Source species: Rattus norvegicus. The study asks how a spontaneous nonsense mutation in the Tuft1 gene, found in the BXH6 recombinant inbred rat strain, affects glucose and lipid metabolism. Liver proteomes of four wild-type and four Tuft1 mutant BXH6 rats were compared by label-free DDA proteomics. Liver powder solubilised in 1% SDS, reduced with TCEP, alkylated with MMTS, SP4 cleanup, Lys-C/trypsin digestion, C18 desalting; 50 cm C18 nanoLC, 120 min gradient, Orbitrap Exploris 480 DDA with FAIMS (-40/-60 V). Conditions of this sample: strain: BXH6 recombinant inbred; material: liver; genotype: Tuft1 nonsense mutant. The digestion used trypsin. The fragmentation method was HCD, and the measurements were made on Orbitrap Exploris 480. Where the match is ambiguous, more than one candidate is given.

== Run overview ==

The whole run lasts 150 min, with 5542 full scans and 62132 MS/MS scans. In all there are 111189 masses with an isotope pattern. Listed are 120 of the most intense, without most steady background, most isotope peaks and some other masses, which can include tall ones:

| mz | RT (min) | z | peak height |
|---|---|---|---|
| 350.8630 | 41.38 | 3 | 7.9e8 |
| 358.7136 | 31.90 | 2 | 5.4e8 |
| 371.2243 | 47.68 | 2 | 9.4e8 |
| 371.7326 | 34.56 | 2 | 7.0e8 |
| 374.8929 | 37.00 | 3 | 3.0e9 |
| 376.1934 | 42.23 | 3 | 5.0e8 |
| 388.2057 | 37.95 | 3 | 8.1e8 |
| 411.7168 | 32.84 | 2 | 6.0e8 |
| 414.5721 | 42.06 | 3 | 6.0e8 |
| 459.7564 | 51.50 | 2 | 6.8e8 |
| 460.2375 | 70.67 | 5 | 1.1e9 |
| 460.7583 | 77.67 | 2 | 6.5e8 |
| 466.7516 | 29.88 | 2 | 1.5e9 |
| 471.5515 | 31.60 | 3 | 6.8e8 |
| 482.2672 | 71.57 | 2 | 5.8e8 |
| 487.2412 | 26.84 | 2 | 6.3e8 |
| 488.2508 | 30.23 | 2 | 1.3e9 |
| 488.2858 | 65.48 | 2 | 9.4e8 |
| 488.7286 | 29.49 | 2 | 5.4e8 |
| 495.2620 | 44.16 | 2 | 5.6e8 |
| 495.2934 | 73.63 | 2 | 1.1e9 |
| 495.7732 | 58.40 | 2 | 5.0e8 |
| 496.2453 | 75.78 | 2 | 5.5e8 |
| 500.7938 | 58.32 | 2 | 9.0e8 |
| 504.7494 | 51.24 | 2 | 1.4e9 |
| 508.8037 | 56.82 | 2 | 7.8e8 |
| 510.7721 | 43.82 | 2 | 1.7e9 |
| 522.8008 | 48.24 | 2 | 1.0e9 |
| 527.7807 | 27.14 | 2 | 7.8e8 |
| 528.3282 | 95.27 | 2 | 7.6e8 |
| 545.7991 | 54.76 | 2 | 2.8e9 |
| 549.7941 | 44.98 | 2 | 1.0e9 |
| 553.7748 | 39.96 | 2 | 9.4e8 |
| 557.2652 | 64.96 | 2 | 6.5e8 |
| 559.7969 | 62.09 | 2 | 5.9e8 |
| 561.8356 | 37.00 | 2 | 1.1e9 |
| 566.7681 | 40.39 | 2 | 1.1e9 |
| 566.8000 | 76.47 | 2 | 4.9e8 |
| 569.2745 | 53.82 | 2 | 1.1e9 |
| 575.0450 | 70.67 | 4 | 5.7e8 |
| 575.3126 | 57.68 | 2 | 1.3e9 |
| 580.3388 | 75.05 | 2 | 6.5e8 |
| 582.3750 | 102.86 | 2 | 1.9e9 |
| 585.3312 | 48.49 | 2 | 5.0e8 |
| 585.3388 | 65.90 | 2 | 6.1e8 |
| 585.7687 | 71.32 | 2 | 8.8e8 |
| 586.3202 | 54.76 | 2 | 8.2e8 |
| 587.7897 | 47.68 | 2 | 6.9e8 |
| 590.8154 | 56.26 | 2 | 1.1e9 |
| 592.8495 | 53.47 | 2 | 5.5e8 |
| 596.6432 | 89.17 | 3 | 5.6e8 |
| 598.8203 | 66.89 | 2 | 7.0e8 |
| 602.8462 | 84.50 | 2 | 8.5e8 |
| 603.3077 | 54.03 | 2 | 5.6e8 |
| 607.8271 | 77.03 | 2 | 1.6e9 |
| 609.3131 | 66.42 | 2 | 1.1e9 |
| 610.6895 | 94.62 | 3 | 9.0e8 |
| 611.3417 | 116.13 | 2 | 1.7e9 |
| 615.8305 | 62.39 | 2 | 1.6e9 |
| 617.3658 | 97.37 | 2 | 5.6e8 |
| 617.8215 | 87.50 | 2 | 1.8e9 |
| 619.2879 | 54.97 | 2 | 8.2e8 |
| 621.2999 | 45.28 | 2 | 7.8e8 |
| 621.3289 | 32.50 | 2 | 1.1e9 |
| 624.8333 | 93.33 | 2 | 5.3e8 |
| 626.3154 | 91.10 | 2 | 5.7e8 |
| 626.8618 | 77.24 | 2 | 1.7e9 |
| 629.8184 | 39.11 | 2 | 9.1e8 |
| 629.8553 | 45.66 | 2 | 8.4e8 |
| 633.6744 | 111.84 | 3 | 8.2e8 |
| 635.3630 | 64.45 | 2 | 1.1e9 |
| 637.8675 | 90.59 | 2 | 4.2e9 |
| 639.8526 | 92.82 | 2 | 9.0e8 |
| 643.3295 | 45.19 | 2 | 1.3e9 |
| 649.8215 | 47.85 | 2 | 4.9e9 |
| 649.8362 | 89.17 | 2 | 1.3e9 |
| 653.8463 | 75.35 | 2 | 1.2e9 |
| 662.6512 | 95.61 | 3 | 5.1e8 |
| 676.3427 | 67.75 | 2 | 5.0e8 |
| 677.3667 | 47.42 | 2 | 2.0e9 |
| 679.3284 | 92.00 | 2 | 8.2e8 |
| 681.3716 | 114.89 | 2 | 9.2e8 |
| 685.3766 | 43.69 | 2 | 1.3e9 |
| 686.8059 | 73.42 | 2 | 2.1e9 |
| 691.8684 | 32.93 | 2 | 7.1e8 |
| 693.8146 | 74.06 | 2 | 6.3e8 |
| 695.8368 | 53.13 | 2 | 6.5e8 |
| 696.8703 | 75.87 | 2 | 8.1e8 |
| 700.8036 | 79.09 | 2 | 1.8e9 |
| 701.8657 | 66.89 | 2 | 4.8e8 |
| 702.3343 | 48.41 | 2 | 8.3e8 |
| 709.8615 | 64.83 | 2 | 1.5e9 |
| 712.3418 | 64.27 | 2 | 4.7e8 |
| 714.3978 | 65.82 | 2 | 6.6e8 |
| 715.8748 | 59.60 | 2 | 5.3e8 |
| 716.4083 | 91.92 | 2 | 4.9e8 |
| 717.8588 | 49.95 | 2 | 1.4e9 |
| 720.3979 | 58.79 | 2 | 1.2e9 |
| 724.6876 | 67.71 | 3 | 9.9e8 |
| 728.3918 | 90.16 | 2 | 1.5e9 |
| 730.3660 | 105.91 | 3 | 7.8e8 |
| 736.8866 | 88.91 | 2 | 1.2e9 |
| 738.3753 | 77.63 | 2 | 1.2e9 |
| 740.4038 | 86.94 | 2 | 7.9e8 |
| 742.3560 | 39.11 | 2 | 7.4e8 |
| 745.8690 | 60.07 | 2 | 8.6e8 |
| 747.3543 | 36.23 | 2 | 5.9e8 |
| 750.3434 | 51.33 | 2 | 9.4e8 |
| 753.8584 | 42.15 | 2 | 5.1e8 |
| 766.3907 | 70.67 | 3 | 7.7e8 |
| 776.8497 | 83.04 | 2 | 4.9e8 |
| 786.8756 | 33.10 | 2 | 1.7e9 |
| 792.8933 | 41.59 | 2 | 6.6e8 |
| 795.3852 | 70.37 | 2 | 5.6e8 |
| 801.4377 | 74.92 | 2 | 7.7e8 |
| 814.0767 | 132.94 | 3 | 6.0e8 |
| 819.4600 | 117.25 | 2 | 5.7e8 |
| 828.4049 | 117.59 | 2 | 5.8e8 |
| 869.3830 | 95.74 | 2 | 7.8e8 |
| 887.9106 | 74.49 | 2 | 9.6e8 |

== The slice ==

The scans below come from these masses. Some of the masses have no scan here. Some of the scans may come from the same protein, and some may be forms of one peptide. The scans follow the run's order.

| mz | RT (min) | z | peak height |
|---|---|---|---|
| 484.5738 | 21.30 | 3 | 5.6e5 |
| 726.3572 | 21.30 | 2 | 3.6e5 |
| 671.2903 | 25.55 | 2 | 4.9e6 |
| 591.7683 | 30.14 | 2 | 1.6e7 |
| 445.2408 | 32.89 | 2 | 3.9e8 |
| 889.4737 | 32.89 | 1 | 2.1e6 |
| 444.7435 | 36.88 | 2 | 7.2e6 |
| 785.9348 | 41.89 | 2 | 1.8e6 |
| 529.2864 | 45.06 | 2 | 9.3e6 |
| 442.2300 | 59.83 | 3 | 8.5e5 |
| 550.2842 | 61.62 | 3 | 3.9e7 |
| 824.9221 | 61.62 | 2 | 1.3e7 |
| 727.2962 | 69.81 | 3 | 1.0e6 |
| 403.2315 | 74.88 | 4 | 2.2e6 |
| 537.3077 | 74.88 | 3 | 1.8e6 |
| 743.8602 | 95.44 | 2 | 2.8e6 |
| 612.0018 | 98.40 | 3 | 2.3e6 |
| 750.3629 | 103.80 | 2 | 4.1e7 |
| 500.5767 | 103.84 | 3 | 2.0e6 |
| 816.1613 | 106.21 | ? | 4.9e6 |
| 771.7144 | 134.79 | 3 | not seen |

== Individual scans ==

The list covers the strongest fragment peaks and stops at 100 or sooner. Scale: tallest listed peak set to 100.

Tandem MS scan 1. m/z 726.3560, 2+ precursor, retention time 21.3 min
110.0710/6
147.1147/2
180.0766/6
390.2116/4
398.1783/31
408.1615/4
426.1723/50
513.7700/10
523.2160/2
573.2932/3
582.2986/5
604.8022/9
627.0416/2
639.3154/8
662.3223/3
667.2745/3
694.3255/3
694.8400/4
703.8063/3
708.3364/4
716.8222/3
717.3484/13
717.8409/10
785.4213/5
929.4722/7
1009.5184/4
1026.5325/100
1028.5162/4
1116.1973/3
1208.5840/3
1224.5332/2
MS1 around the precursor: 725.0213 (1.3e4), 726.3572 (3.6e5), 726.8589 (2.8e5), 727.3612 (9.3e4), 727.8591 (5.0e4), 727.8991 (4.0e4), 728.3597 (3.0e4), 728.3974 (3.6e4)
Shortlist:
#1 SSGGHPGSGPQLGTGR | 90%
Identified fragments: H immonium at 110.0710 | y4 at 390.2116 | a5 at 398.1783 | b5-H2O at 408.1615 | b5 at 426.1723 | y11++ at 513.7700 | b6 at 523.2160 | y12-H2O++ at 573.2932 | y12++ at 582.2986 | y14++ at 639.3154 | b8 at 667.2745 | precursor-H2O++ at 717.3484 | precursor-NH3++ at 717.8409 | y8 at 785.4213 | y10 at 929.4722 | y11-NH3 at 1009.5184 | y11 at 1026.5325

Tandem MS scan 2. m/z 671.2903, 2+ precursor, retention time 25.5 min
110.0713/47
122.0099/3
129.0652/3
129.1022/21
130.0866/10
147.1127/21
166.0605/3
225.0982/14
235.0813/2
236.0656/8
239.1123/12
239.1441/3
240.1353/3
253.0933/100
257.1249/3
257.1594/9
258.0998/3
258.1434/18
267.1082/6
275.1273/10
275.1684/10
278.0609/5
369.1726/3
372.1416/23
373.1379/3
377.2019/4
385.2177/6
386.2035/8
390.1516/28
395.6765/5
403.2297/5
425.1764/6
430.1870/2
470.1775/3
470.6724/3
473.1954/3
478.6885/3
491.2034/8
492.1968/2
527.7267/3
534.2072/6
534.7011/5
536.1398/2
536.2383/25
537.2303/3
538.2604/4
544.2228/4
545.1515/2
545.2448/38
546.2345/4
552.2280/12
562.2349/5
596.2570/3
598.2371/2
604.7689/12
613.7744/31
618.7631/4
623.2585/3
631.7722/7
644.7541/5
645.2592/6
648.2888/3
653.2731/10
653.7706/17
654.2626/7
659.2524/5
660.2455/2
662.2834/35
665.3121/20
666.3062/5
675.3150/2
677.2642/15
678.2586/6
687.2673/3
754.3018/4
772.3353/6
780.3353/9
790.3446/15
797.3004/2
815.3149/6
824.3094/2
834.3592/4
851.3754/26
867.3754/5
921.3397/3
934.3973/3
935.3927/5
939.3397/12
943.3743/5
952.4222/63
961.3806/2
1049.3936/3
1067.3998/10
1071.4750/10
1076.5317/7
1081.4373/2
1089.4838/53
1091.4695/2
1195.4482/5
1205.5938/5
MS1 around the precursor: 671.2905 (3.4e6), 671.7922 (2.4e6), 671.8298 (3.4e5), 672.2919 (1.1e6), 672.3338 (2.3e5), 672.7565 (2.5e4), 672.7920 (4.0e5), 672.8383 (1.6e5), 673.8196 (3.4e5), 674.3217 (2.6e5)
Shortlist:
#1 DHHTADLC(mmts)QQK | 99%
Identified fragments: H immonium at 110.0713 | y1-H2O at 129.1022 | y1-NH3 at 130.0866 | y1 at 147.1127 | a2 at 225.0982 | b2-H2O at 235.0813 | internal HT at 239.1123 | b2 at 253.0933 | internal QQ at 257.1249 | y2-H2O at 257.1594 | y2-NH3 at 258.1434 | internal HH at 275.1273 | y2 at 275.1684 | internal C(mmts)Q at 278.0609 | b3-H2O at 372.1416 | y3-H2O at 385.2177 | y3-NH3 at 386.2035 | b3 at 390.1516 | b7++ at 395.6765 | y3 at 403.2297 | internal HTAD at 425.1764 | b8++ at 470.1775 | b4-H2O at 473.1954 | b4 at 491.2034 | b9++ at 534.2072 | y9-H2O++ at 536.2383 | b5-H2O at 544.2228 | y9++ at 545.2448 | y4 at 552.2280 | b5 at 562.2349 | b10++ at 598.2371 | y10-H2O++ at 604.7689 | y10++ at 613.7744 | y5-NH3 at 648.2888 | b6-H2O at 659.2524 | precursor-H2O++ at 662.2834 | y5 at 665.3121 | b6 at 677.2642 | b7-H2O at 772.3353 | y6 at 780.3353 | b7 at 790.3446 | y7-NH3 at 834.3592 | y7 at 851.3754 | b8-H2O at 921.3397 | y8-H2O at 934.3973 | y8-NH3 at 935.3927 | b8 at 939.3397 | y8 at 952.4222 | b9-H2O at 1049.3936 | b9 at 1067.3998 | y9-H2O at 1071.4750 | y9 at 1089.4838 | b10 at 1195.4482

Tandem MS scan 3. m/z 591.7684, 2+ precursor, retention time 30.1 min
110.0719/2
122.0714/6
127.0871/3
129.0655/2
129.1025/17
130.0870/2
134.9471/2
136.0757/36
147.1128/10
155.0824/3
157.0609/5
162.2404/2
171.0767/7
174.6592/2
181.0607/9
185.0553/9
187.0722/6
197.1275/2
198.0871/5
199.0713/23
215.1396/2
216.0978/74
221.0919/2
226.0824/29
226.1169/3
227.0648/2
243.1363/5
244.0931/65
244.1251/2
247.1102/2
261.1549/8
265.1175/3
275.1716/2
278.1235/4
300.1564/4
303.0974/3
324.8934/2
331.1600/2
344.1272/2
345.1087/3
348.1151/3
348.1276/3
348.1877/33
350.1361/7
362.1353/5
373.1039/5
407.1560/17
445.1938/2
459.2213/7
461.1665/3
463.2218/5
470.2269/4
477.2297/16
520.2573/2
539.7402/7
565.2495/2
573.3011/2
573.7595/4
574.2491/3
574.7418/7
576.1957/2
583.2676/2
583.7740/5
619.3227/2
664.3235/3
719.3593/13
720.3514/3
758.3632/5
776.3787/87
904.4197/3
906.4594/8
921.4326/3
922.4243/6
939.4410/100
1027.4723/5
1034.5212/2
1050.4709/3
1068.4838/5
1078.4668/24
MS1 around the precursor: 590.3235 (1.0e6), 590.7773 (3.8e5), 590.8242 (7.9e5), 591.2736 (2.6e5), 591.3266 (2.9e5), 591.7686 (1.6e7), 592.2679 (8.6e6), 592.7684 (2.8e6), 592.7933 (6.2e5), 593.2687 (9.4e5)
Shortlist:
#1 NEYGELESNK | 99%
Identified fragments: y1-H2O at 129.1025 | y1-NH3 at 130.0870 | Y immonium at 136.0757 | y1 at 147.1128 | internal GE at 187.0722 | internal EL-CO at 215.1396 | a2 at 216.0978 | internal YG at 221.0919 | b2-H2O at 226.0824 | b2-NH3 at 227.0648 | internal EL at 243.1363 | b2 at 244.0931 | y2 at 261.1549 | internal GEL at 300.1564 | y3-NH3 at 331.1600 | y3 at 348.1877 | internal EYG at 350.1361 | b3 at 407.1560 | y4-H2O at 459.2213 | internal YGEL at 463.2218 | y8++ at 470.2269 | y4 at 477.2297 | b5-NH3 at 576.1957 | y6 at 719.3593 | y7-H2O at 758.3632 | y7 at 776.3787 | y8-H2O at 921.4326 | y8 at 939.4410 | y9-H2O at 1050.4709 | y9 at 1068.4838

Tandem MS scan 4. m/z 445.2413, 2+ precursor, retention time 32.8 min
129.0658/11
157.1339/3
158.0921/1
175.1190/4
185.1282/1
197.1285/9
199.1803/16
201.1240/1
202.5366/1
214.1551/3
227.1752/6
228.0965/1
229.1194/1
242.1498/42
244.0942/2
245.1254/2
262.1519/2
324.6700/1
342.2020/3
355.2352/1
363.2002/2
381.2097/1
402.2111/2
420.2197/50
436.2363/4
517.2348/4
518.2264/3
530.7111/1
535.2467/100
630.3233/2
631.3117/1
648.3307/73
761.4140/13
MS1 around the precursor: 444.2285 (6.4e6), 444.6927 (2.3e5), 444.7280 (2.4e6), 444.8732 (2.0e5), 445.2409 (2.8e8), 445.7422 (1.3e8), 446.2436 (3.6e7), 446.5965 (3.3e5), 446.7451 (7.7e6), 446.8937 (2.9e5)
Shortlist:
#1 GALLDGTSR | 99%
Identified fragments: b2 at 129.0658 | internal AL-CO at 157.1339 | y1-NH3 at 158.0921 | y1 at 175.1190 | internal AL at 185.1282 | internal LL-CO at 199.1803 | internal LD-CO at 201.1240 | a3 at 214.1551 | internal LL at 227.1752 | internal LD at 229.1194 | b3 at 242.1498 | y2-NH3 at 245.1254 | y2 at 262.1519 | y6++ at 324.6700 | internal LLD at 342.2020 | b4 at 355.2352 | y3 at 363.2002 | y7++ at 381.2097 | y4-H2O at 402.2111 | y4 at 420.2197 | precursor-H2O++ at 436.2363 | y5-H2O at 517.2348 | y5 at 535.2467 | y6-H2O at 630.3233 | y6 at 648.3307 | y7 at 761.4140

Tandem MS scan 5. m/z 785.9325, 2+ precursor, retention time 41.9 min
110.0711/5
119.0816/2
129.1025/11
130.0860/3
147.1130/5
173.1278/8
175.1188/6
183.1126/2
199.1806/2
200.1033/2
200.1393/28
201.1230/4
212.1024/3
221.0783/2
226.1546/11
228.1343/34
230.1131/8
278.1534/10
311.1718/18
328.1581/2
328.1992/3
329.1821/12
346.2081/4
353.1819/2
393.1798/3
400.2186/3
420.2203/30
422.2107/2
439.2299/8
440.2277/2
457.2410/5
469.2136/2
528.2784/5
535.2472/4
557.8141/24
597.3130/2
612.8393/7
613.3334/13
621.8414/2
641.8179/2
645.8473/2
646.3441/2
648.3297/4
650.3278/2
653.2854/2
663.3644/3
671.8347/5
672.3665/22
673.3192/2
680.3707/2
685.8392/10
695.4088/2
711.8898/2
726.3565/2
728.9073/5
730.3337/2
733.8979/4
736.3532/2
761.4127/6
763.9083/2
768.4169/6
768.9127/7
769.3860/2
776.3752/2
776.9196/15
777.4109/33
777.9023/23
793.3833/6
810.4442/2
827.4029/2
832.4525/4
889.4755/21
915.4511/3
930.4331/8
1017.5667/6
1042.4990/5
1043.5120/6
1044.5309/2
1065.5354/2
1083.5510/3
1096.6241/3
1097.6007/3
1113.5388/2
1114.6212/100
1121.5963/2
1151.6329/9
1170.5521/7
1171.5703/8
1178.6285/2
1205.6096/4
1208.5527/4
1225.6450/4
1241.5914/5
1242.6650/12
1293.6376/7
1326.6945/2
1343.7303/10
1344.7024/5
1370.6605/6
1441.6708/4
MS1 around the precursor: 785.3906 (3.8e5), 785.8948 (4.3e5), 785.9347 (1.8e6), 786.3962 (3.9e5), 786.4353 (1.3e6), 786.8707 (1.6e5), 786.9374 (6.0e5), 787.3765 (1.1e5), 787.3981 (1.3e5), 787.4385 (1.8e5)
Compared with scan 4, the neutral mass is about 681.38 Da heavier. The peaks in common include that scan's y1, y4, y5, y6 and y7. Moved by the same mass: scan 4's b2 to 810.4442 (b8 here).
Shortlist:
#1 NLTQPKGALLDGTSR | 99%
Identified fragments: y1 at 175.1188 | a2 at 200.1393 | internal TQ-H2O at 212.1024 | internal PK at 226.1546 | b2 at 228.1343 | internal TQ at 230.1131 | b3-H2O at 311.1718 | b3 at 329.1821 | y4 at 420.2203 | b4-H2O at 439.2299 | b4 at 457.2410 | y5 at 535.2472 | y11++ at 557.8141 | y12-H2O++ at 612.8393 | y12-NH3++ at 613.3334 | y12++ at 621.8414 | y6 at 648.3297 | y13-H2O++ at 663.3644 | y13++ at 672.3665 | y14++ at 728.9073 | y7 at 761.4127 | precursor-H2O++ at 776.9196 | precursor-NH3++ at 777.4109 | b8 at 810.4442 | y8 at 832.4525 | y9 at 889.4755 | y10 at 1017.5667 | y11-NH3 at 1097.6007 | y11 at 1114.6212 | b11 at 1151.6329 | y12-NH3 at 1225.6450 | y13-NH3 at 1326.6945 | y13 at 1343.7303

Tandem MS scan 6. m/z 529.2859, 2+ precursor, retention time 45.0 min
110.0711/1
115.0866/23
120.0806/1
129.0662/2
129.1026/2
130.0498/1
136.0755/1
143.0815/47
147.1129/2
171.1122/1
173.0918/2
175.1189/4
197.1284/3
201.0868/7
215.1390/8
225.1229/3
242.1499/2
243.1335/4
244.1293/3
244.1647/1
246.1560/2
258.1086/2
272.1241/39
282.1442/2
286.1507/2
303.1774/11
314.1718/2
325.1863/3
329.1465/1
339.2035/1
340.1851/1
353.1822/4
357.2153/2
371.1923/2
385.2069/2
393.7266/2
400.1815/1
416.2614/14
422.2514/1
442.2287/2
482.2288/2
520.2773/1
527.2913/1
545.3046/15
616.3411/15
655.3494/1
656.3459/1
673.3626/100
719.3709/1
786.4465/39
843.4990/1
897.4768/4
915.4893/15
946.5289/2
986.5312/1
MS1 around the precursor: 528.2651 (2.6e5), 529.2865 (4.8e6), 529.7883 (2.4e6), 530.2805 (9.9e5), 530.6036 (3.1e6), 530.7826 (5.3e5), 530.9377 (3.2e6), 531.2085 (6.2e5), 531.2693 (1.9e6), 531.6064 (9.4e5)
Shortlist:
#1 AAELGAELGAR | 99%
Identified fragments: a2 at 115.0866 | internal GA at 129.0662 | b2 at 143.0815 | internal LG at 171.1122 | internal AE-CO at 173.0918 | y1 at 175.1189 | internal AE at 201.0868 | internal EL-CO at 215.1390 | internal EL-H2O at 225.1229 | internal LGA at 242.1499 | internal EL at 243.1335 | a3 at 244.1293 | y2 at 246.1560 | internal GAE at 258.1086 | b3 at 272.1241 | y3-NH3 at 286.1507 | y3 at 303.1774 | internal AEL at 314.1718 | a4 at 357.2153 | internal AELG at 371.1923 | b4 at 385.2069 | y8++ at 393.7266 | y4 at 416.2614 | b5 at 442.2287 | precursor-H2O++ at 520.2773 | y5-H2O at 527.2913 | y5 at 545.3046 | y6 at 616.3411 | y7-H2O at 655.3494 | y7 at 673.3626 | y8 at 786.4465 | y9-H2O at 897.4768 | y9 at 915.4893 | y10 at 986.5312

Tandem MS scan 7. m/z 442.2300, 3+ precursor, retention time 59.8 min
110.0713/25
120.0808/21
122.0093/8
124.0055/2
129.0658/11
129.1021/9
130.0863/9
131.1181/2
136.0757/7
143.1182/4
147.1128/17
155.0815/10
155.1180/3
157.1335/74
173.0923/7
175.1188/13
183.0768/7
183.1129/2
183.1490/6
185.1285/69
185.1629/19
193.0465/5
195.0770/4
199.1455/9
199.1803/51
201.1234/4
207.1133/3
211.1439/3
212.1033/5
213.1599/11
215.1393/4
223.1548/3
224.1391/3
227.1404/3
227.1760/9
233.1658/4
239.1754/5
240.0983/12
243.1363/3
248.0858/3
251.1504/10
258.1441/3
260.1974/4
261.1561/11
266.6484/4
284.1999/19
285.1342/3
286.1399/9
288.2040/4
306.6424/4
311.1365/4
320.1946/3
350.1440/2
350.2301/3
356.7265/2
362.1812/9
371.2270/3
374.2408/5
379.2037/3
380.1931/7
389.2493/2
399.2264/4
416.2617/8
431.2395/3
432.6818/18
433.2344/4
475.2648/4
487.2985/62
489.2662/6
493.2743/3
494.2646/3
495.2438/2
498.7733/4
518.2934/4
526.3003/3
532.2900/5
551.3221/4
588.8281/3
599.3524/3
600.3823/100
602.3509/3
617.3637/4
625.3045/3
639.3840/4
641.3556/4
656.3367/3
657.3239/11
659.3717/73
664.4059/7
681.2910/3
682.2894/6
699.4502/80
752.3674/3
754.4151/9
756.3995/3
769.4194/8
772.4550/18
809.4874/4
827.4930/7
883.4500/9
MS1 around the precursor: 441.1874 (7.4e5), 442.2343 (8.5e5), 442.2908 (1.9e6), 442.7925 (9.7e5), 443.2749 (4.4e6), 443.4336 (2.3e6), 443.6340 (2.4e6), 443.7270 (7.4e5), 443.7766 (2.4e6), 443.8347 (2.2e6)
Shortlist:
#1 EQALEDLEHLK | 90%
Identified fragments: H immonium at 110.0713 | y1-H2O at 129.1021 | y1-NH3 at 130.0863 | y1 at 147.1128 | b2-H2O at 240.0983 | y2 at 260.1974 | b3-H2O at 311.1365 | y5++ at 320.1946 | y8++ at 498.7733 | y4 at 526.3003 | y5 at 639.3840 | y6 at 754.4151 | y7 at 883.4500
Another precursor seems to contribute: ALVLAQIR, charge 2, m/z 442.29; its peaks: y1 at 175.1188 | b2 at 185.1285 | b3 at 284.1999 | y2 at 288.2040 | y3 at 416.2617 | y4 at 487.2985 | y5 at 600.3823 | y6 at 699.4502

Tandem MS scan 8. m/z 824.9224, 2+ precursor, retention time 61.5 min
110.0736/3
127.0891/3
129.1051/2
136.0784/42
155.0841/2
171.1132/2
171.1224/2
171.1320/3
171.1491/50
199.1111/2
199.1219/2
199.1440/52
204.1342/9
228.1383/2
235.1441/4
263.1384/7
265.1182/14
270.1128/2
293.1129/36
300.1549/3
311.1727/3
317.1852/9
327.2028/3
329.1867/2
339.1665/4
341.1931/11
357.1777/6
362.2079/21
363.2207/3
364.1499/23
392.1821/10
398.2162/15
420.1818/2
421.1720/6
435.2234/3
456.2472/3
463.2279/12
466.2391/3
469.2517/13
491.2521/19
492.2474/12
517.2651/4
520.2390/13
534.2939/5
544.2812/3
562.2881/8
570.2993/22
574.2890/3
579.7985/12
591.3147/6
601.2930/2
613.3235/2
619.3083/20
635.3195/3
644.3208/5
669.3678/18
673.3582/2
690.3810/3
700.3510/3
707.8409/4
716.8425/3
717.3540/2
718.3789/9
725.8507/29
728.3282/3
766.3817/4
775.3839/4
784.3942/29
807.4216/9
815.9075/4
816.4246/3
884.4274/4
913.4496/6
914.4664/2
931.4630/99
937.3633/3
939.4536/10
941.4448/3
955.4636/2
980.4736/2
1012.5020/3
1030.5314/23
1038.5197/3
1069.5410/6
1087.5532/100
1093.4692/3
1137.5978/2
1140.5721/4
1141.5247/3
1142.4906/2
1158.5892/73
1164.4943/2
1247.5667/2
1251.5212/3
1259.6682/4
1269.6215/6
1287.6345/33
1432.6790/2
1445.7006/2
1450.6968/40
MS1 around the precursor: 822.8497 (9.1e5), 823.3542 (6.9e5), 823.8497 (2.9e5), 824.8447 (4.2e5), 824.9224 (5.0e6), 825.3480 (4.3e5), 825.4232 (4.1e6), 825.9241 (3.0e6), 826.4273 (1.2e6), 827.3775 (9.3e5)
Shortlist:
#1 VVYEAGVFDVTAGHGK | 99%
Identified fragments: H immonium at 110.0736 | a2 at 171.1491 | b2 at 199.1440 | y2 at 204.1342 | internal VY-CO at 235.1441 | internal VY at 263.1384 | internal YE-CO at 265.1182 | internal YE at 293.1129 | y3 at 341.1931 | internal EAGV at 357.1777 | b3 at 362.2079 | internal YEA at 364.1499 | internal VYE at 392.1821 | y4 at 398.2162 | internal YEAG at 421.1720 | y9++ at 466.2391 | y5 at 469.2517 | b4 at 491.2521 | a5 at 534.2939 | y11++ at 544.2812 | b5 at 562.2881 | y6 at 570.2993 | y12++ at 579.7985 | a6 at 591.3147 | b6-H2O at 601.2930 | b6 at 619.3083 | y13-H2O++ at 635.3195 | y13++ at 644.3208 | y7 at 669.3678 | a7 at 690.3810 | y14-H2O++ at 716.8425 | b7 at 718.3789 | y14++ at 725.8507 | y8-H2O at 766.3817 | y15++ at 775.3839 | y8 at 784.3942 | precursor-H2O++ at 815.9075 | y9-H2O at 913.4496 | y9 at 931.4630 | b9 at 980.4736 | y10 at 1030.5314 | y11-H2O at 1069.5410 | y11 at 1087.5532 | y12-H2O at 1140.5721 | y12 at 1158.5892 | y13-H2O at 1269.6215 | y13 at 1287.6345 | y14-H2O at 1432.6790 | b14 at 1445.7006 | y14 at 1450.6968

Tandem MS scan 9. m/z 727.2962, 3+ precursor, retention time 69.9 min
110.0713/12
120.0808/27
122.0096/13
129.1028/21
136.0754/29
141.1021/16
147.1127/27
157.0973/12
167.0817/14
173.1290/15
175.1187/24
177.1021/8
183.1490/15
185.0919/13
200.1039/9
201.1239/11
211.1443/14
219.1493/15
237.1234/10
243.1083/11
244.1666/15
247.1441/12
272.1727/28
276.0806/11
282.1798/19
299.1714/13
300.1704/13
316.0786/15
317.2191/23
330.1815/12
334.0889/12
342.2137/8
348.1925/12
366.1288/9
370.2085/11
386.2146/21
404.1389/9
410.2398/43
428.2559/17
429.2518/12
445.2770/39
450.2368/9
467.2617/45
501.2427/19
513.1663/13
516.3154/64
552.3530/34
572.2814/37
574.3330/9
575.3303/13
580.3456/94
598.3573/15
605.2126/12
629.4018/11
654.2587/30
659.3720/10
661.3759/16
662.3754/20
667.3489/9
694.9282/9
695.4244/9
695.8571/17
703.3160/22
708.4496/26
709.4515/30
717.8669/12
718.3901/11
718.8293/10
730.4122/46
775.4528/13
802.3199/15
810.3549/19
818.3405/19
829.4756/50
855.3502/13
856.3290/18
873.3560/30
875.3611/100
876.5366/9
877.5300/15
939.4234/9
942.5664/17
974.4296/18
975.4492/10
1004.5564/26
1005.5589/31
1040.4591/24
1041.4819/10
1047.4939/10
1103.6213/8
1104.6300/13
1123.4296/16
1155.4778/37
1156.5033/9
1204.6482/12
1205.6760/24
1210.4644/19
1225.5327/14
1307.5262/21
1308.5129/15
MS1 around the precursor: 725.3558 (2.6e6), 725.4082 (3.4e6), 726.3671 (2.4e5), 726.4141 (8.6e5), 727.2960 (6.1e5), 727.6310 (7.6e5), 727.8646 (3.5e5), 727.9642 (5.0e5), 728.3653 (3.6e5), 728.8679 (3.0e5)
Shortlist:
#1 NQEDSEVAPSC(mmts)VGDMADNPR | 99%
Identified fragments: y1 at 175.1187 | b2 at 243.1083 | y2 at 272.1727 | internal PSC(mmts)-H2O at 316.0786 | internal PSC(mmts) at 334.0889 | y3 at 386.2146 | y4 at 501.2427 | y5 at 572.2814 | y12++ at 654.2587 | y6 at 703.3160 | b7 at 802.3199 | y7 at 818.3405 | b8-H2O at 855.3502 | b8-NH3 at 856.3290 | b8 at 873.3560 | y8 at 875.3611 | y9 at 974.4296 | y10 at 1123.4296 | y11 at 1210.4644 | y12 at 1307.5262

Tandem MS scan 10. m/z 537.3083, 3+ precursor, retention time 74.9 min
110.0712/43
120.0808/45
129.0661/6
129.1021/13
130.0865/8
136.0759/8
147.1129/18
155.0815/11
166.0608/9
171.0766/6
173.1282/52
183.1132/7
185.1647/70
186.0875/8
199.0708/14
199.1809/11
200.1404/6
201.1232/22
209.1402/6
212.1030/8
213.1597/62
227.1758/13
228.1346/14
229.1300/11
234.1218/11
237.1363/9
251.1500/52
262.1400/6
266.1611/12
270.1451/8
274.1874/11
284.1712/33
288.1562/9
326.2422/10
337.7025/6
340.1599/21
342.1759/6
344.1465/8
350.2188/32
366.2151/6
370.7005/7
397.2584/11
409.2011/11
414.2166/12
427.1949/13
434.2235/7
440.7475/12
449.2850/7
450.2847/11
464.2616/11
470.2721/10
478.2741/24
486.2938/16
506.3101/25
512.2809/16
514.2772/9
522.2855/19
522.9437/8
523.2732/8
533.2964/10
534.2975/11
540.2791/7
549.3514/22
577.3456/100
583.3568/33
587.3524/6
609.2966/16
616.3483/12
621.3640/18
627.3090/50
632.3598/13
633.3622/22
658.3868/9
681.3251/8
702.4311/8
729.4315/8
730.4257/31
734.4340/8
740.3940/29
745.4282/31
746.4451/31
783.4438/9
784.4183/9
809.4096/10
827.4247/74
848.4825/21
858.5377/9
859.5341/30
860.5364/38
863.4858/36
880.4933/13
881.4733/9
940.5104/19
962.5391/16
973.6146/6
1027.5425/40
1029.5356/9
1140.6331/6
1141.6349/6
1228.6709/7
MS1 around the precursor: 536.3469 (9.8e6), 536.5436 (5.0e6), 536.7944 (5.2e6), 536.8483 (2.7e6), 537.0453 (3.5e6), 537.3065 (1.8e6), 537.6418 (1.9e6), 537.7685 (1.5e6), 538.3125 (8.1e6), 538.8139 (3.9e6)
Shortlist:
#1 VRVDLFPTDIGLHK | 99%
Identified fragments: H immonium at 110.0712 | b2-NH3++ at 120.0808 | y1-H2O at 129.1021 | y1-NH3 at 130.0865 | y1 at 147.1129 | y2-H2O at 266.1611 | y2 at 284.1712 | y3 at 397.2584 | y8++ at 440.7475 | b4 at 470.2721 | y9++ at 514.2772 | b9++ at 522.2855 | b5 at 583.3568 | a6 at 702.4311 | b6 at 730.4257 | y7 at 783.4438 | y8 at 880.4933 | y9 at 1027.5425 | y10 at 1140.6331 | y10 isotope at 1141.6349
Another precursor seems to contribute: VLILVVSAEK, charge 2, m/z 535.84; its peaks: b2 at 213.1597 | b3 at 326.2422 | y4 at 434.2235 | y5 at 533.2964 | y6 at 632.3598

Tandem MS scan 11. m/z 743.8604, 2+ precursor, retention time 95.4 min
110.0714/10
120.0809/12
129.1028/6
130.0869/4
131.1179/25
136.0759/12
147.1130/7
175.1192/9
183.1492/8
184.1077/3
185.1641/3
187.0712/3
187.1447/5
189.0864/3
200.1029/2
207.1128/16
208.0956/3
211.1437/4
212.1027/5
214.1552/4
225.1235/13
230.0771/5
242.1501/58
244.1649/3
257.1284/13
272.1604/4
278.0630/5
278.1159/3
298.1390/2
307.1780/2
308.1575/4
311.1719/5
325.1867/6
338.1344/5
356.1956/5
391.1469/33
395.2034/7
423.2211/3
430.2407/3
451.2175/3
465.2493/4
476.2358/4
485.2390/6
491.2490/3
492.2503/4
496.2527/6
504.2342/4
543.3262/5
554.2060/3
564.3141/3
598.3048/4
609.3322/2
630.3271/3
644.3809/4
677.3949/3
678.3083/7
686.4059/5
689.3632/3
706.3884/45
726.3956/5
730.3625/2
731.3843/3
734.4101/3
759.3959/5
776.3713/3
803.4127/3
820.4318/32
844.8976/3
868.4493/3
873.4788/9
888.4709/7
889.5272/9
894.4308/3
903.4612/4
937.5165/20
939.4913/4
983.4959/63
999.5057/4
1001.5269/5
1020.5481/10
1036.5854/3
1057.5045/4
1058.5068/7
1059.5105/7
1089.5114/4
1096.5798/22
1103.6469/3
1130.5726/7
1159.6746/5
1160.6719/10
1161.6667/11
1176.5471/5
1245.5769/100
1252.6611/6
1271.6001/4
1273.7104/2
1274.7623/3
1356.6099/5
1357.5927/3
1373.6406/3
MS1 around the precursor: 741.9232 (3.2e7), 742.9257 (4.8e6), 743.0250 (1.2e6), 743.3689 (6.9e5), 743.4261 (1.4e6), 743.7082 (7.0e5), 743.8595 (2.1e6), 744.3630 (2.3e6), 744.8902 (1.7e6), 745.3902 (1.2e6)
Shortlist:
#1 IQC(mmts)IYNPLTGYR | 99%
Identified fragments: Y immonium at 136.0759 | y1 at 175.1192 | internal PL-CO at 183.1492 | internal NP-CO at 184.1077 | internal PL at 211.1437 | internal NP at 212.1027 | a2 at 214.1552 | b2-NH3 at 225.1235 | b2 at 242.1501 | internal LTG at 272.1604 | internal QC(mmts) at 278.0630 | internal YN at 278.1159 | internal NPL at 325.1867 | b3 at 391.1469 | y3 at 395.2034 | a4 at 476.2358 | y8++ at 492.2503 | y4 at 496.2527 | b4 at 504.2342 | y5 at 609.3322 | y6-NH3 at 689.3632 | y6 at 706.3884 | y7-NH3 at 803.4127 | y7 at 820.4318 | y8 at 983.4959 | y9 at 1096.5798 | y10 at 1245.5769 | y11-NH3 at 1356.6099 | y11 at 1373.6406

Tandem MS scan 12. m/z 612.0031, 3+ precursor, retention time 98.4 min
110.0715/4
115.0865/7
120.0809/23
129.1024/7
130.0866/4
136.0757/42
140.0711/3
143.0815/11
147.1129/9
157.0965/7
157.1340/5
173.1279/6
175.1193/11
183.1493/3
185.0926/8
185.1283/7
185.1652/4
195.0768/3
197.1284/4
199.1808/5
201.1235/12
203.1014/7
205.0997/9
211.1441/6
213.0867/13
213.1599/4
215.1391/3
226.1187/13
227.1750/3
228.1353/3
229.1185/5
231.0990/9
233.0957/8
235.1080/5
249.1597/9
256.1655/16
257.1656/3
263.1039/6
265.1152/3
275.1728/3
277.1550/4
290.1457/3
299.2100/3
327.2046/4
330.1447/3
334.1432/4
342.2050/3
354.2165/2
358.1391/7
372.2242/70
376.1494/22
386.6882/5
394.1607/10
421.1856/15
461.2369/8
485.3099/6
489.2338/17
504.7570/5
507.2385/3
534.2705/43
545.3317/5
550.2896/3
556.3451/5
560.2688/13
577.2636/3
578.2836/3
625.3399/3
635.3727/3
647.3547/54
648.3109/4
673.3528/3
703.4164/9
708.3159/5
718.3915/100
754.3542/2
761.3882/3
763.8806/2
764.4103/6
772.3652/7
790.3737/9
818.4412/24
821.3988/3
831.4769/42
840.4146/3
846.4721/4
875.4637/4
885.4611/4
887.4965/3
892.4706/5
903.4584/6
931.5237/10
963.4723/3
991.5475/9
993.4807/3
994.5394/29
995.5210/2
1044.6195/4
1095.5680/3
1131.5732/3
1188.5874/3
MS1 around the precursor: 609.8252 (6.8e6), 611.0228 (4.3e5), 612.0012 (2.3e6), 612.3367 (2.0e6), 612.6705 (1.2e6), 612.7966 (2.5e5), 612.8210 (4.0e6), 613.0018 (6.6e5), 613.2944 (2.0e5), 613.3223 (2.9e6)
Shortlist:
#1 AALAGGTTM(ox)IIDFAIPQK | 99%
Identified fragments: a2 at 115.0865 | F immonium at 120.0809 | y1-H2O at 129.1024 | y1-NH3 at 130.0866 | b2 at 143.0815 | y1 at 147.1129 | b3 at 256.1655 | y2 at 275.1728 | a4 at 299.2100 | b4 at 327.2046 | internal IID at 342.2050 | y3-H2O at 354.2165 | y3 at 372.2242 | y4 at 485.3099 | y5 at 556.3451 | b8-H2O at 625.3399 | y6 at 703.4164 | b9-H2O at 772.3652 | b9 at 790.3737 | y7 at 818.4412 | a10 at 875.4637 | b10-H2O at 885.4611 | b10 at 903.4584 | y8 at 931.5237 | y9 at 1044.6195 | b12 at 1131.5732
Another precursor seems to contribute: ETYLAILMDR, charge 2, m/z 612.82; its peaks: y1 at 175.1193 | b2 at 231.0990 | y2 at 290.1457 | b3 at 394.1607 | y3 at 421.1856 | y4 at 534.2705 | b5 at 578.2836 | y5 at 647.3547 | y6 at 718.3915 | y7 at 831.4769 | y8 at 994.5394

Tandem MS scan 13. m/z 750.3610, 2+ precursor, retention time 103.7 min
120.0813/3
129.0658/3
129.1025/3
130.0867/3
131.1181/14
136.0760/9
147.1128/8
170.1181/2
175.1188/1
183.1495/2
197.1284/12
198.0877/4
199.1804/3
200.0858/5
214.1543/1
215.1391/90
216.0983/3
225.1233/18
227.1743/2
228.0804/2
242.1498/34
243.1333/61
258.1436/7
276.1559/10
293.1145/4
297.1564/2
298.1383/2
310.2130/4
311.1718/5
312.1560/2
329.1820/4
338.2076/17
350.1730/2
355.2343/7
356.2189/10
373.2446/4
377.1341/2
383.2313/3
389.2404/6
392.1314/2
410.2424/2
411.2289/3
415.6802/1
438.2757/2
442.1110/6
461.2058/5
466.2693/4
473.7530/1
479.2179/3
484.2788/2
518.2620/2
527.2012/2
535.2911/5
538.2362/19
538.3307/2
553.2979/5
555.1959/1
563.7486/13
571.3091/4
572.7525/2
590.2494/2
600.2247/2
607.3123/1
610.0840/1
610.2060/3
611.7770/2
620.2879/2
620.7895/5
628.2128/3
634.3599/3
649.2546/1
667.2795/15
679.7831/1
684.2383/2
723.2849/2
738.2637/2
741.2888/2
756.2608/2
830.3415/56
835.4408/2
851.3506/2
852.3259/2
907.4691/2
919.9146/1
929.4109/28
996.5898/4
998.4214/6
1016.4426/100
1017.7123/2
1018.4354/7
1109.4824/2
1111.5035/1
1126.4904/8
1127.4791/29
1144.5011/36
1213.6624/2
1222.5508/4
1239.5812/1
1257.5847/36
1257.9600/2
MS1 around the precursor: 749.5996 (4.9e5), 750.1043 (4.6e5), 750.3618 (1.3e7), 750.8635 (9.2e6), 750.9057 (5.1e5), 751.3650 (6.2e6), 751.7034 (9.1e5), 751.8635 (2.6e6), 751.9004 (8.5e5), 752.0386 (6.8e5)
Shortlist:
#1 EILQSVYEC(mmts)IEK | 99%
Identified fragments: y1-H2O at 129.1025 | y1-NH3 at 130.0867 | Y immonium at 136.0760 | y1 at 147.1128 | internal QS-H2O at 198.0877 | internal IL-CO at 199.1804 | internal LQ-CO at 214.1543 | a2 at 215.1391 | internal QS at 216.0983 | b2-H2O at 225.1233 | internal IL at 227.1743 | internal LQ at 242.1498 | b2 at 243.1333 | y2-H2O at 258.1436 | y2 at 276.1559 | internal YE at 293.1145 | internal LQS-H2O at 311.1718 | internal LQS at 329.1820 | b3-H2O at 338.2076 | internal SVY at 350.1730 | internal ILQ at 355.2343 | b3 at 356.2189 | y3 at 389.2404 | internal EC(mmts)I at 392.1314 | internal YEC(mmts) at 442.1110 | b4-H2O at 466.2693 | b4 at 484.2788 | y4 at 538.2362 | b5-H2O at 553.2979 | internal YEC(mmts)I at 555.1959 | y9-H2O++ at 563.7486 | b5 at 571.3091 | y9++ at 572.7525 | y10-H2O++ at 620.2879 | y10-NH3++ at 620.7895 | y5 at 667.2795 | y6 at 830.3415 | y7 at 929.4109 | y8 at 1016.4426 | y9-H2O at 1126.4904 | y9-NH3 at 1127.4791 | y9 at 1144.5011 | y10-H2O at 1239.5812 | y10 at 1257.5847

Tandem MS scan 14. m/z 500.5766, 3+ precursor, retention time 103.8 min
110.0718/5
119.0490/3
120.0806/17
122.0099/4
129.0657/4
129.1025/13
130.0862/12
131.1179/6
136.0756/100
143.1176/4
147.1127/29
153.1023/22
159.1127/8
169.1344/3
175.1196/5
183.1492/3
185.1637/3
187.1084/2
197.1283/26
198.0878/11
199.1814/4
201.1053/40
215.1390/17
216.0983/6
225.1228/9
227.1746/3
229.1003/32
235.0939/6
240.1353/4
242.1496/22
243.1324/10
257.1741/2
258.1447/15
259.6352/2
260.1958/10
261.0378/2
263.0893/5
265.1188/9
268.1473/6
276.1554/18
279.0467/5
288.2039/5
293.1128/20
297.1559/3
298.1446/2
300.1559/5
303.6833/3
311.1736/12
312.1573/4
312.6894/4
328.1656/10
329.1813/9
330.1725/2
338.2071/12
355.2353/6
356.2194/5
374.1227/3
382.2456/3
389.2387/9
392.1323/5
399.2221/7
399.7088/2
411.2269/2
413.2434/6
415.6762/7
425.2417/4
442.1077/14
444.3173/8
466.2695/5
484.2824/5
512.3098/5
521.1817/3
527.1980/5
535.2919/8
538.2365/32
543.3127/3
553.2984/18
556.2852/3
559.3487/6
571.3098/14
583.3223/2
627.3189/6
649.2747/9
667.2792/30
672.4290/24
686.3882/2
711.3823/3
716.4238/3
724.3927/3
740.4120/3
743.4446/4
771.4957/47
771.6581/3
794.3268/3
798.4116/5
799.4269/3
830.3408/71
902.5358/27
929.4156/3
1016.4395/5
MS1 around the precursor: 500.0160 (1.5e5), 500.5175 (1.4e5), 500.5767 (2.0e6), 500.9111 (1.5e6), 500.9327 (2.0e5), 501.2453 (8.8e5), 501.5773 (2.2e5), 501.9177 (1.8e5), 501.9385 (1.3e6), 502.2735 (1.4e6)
The same neutral mass as scan 13, in a different charge state and at about the same time. The peaks in common include that scan's y1, y2, y3, y4, y5, y6, y7 and y8.
Shortlist:
#1 EILQSVYEC(mmts)IEK | 99%
Identified fragments: y1-H2O at 129.1025 | y1-NH3 at 130.0862 | Y immonium at 136.0756 | y1 at 147.1127 | internal SV-CO at 159.1127 | internal SV at 187.1084 | internal QS-H2O at 198.0878 | internal IL-CO at 199.1814 | a2 at 215.1390 | internal QS at 216.0983 | b2-H2O at 225.1228 | internal IL at 227.1746 | internal C(mmts)I-CO at 235.0939 | internal LQ at 242.1496 | b2 at 243.1324 | y2-H2O at 258.1447 | internal EC(mmts)-H2O at 261.0378 | internal C(mmts)I at 263.0893 | internal YE-CO at 265.1188 | y2 at 276.1554 | internal EC(mmts) at 279.0467 | internal YE at 293.1128 | internal LQS-H2O at 311.1736 | internal LQS at 329.1813 | b3-H2O at 338.2071 | internal ILQ at 355.2353 | b3 at 356.2194 | internal EC(mmts)I-H2O at 374.1227 | y3 at 389.2387 | internal EC(mmts)I at 392.1323 | y6++ at 415.6762 | internal YEC(mmts) at 442.1077 | b4-H2O at 466.2695 | b4 at 484.2824 | y4 at 538.2365 | a5 at 543.3127 | b5-H2O at 553.2984 | b5 at 571.3098 | y5-H2O at 649.2747 | y5 at 667.2792 | y6 at 830.3408 | y7 at 929.4156 | y8 at 1016.4395

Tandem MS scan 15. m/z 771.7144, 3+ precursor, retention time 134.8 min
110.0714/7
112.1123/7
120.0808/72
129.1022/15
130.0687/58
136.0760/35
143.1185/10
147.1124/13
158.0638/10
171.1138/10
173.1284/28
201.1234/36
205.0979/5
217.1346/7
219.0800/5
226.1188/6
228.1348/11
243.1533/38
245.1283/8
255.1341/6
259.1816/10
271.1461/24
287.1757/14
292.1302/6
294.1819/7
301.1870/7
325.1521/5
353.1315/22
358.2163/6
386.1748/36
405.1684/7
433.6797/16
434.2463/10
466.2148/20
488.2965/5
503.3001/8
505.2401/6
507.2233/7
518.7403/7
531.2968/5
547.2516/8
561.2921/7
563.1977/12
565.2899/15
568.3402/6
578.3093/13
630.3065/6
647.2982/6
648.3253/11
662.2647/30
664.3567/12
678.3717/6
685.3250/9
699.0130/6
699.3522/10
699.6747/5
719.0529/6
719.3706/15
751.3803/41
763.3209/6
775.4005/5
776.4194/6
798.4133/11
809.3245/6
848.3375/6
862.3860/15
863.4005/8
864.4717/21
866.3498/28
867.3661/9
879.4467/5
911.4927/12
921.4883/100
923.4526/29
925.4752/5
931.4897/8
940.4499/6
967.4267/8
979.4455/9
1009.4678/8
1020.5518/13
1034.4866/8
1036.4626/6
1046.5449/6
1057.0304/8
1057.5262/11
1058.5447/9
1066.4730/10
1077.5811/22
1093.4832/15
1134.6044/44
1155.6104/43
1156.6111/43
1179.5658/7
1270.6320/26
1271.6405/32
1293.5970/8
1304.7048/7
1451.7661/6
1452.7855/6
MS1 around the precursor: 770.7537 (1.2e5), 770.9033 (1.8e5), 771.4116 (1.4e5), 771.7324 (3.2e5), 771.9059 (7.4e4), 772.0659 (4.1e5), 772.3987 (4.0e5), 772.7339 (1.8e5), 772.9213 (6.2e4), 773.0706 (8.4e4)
Shortlist:
#1 VTPGSTC(mmts)AVFGLGGVGLSVVIGC(mmts)K | 90%
Identified fragments: F immonium at 120.0808 | y1-H2O at 129.1022 | y1 at 147.1124 | a2 at 173.1284 | b2 at 201.1234 | internal GLG at 228.1348 | y3 at 353.1315 | y4 at 466.2148 | internal PGSTC(mmts)A at 563.1977 | y5 at 565.2899 | y6 at 664.3567 | y7 at 751.3803 | b8 at 763.3209 | b9 at 862.3860 | y8 at 864.4717 | y9 at 921.4883 | b10 at 1009.4678 | y10 at 1020.5518 | y22++ at 1057.0304 | y22++ isotope at 1057.5262 | b11 at 1066.4730 | y11 at 1077.5811 | y12 at 1134.6044 | b12 at 1179.5658 | b14 at 1293.5970 | y14 at 1304.7048 | y15 at 1451.7661

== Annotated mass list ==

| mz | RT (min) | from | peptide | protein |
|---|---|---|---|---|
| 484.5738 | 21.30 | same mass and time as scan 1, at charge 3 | SSGGHPGSGPQLGTGR | Gipc1 |
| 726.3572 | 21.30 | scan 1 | SSGGHPGSGPQLGTGR | Gipc1 |
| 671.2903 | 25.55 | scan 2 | DHHTADLC(mmts)QQK | Tgm2 |
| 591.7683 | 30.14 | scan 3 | NEYGELESNK | Tgm2 |
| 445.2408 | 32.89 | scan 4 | GALLDGTSR | Adh1 |
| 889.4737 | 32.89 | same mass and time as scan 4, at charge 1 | GALLDGTSR | Adh1 |
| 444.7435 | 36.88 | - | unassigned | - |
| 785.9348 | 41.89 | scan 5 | NLTQPKGALLDGTSR | Adh1 |
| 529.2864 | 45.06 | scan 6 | AAELGAELGAR | Amdhd1 |
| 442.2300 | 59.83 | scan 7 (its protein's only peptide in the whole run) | EQALEDLEHLK | Ikbkg (rests on one peptide) |
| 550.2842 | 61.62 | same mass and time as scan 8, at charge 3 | VVYEAGVFDVTAGHGK | Dpys |
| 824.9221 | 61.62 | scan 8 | VVYEAGVFDVTAGHGK | Dpys |
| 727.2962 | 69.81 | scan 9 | NQEDSEVAPSC(mmts)VGDMADNPR | a variant or close relative of Septin9 |
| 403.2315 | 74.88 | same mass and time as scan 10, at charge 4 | VRVDLFPTDIGLHK | Tgm2 |
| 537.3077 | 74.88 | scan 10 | VRVDLFPTDIGLHK | Tgm2 |
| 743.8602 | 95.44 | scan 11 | IQC(mmts)IYNPLTGYR | Vsig4 |
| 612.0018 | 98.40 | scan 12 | AALAGGTTM(ox)IIDFAIPQK | Dpys |
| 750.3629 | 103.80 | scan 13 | EILQSVYEC(mmts)IEK | Gk |
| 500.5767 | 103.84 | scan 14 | EILQSVYEC(mmts)IEK | Gk |
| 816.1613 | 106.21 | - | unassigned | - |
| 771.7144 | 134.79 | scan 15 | VTPGSTC(mmts)AVFGLGGVGLSVVIGC(mmts)K | Adh1 |

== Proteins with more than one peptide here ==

- Scans 2, 3 and 10: 3 peptides of Protein-glutamine gamma-glutamyltransferase 2 (Tgm2, Q9WVJ6). These scans cover residues 20-30, 318-327 and 649-662 of its 686 residues.
- Scans 4, 5 and 15: 3 peptides of Alcohol dehydrogenase 1 (Adh1, P06757). These scans cover residues 117-131 and 191-214 of its 376 residues.
- Scans 8 and 12: 2 peptides of Dihydropyrimidinase (Dpys, Q63150). These scans cover residues 89-106 and 446-461 of its 519 residues.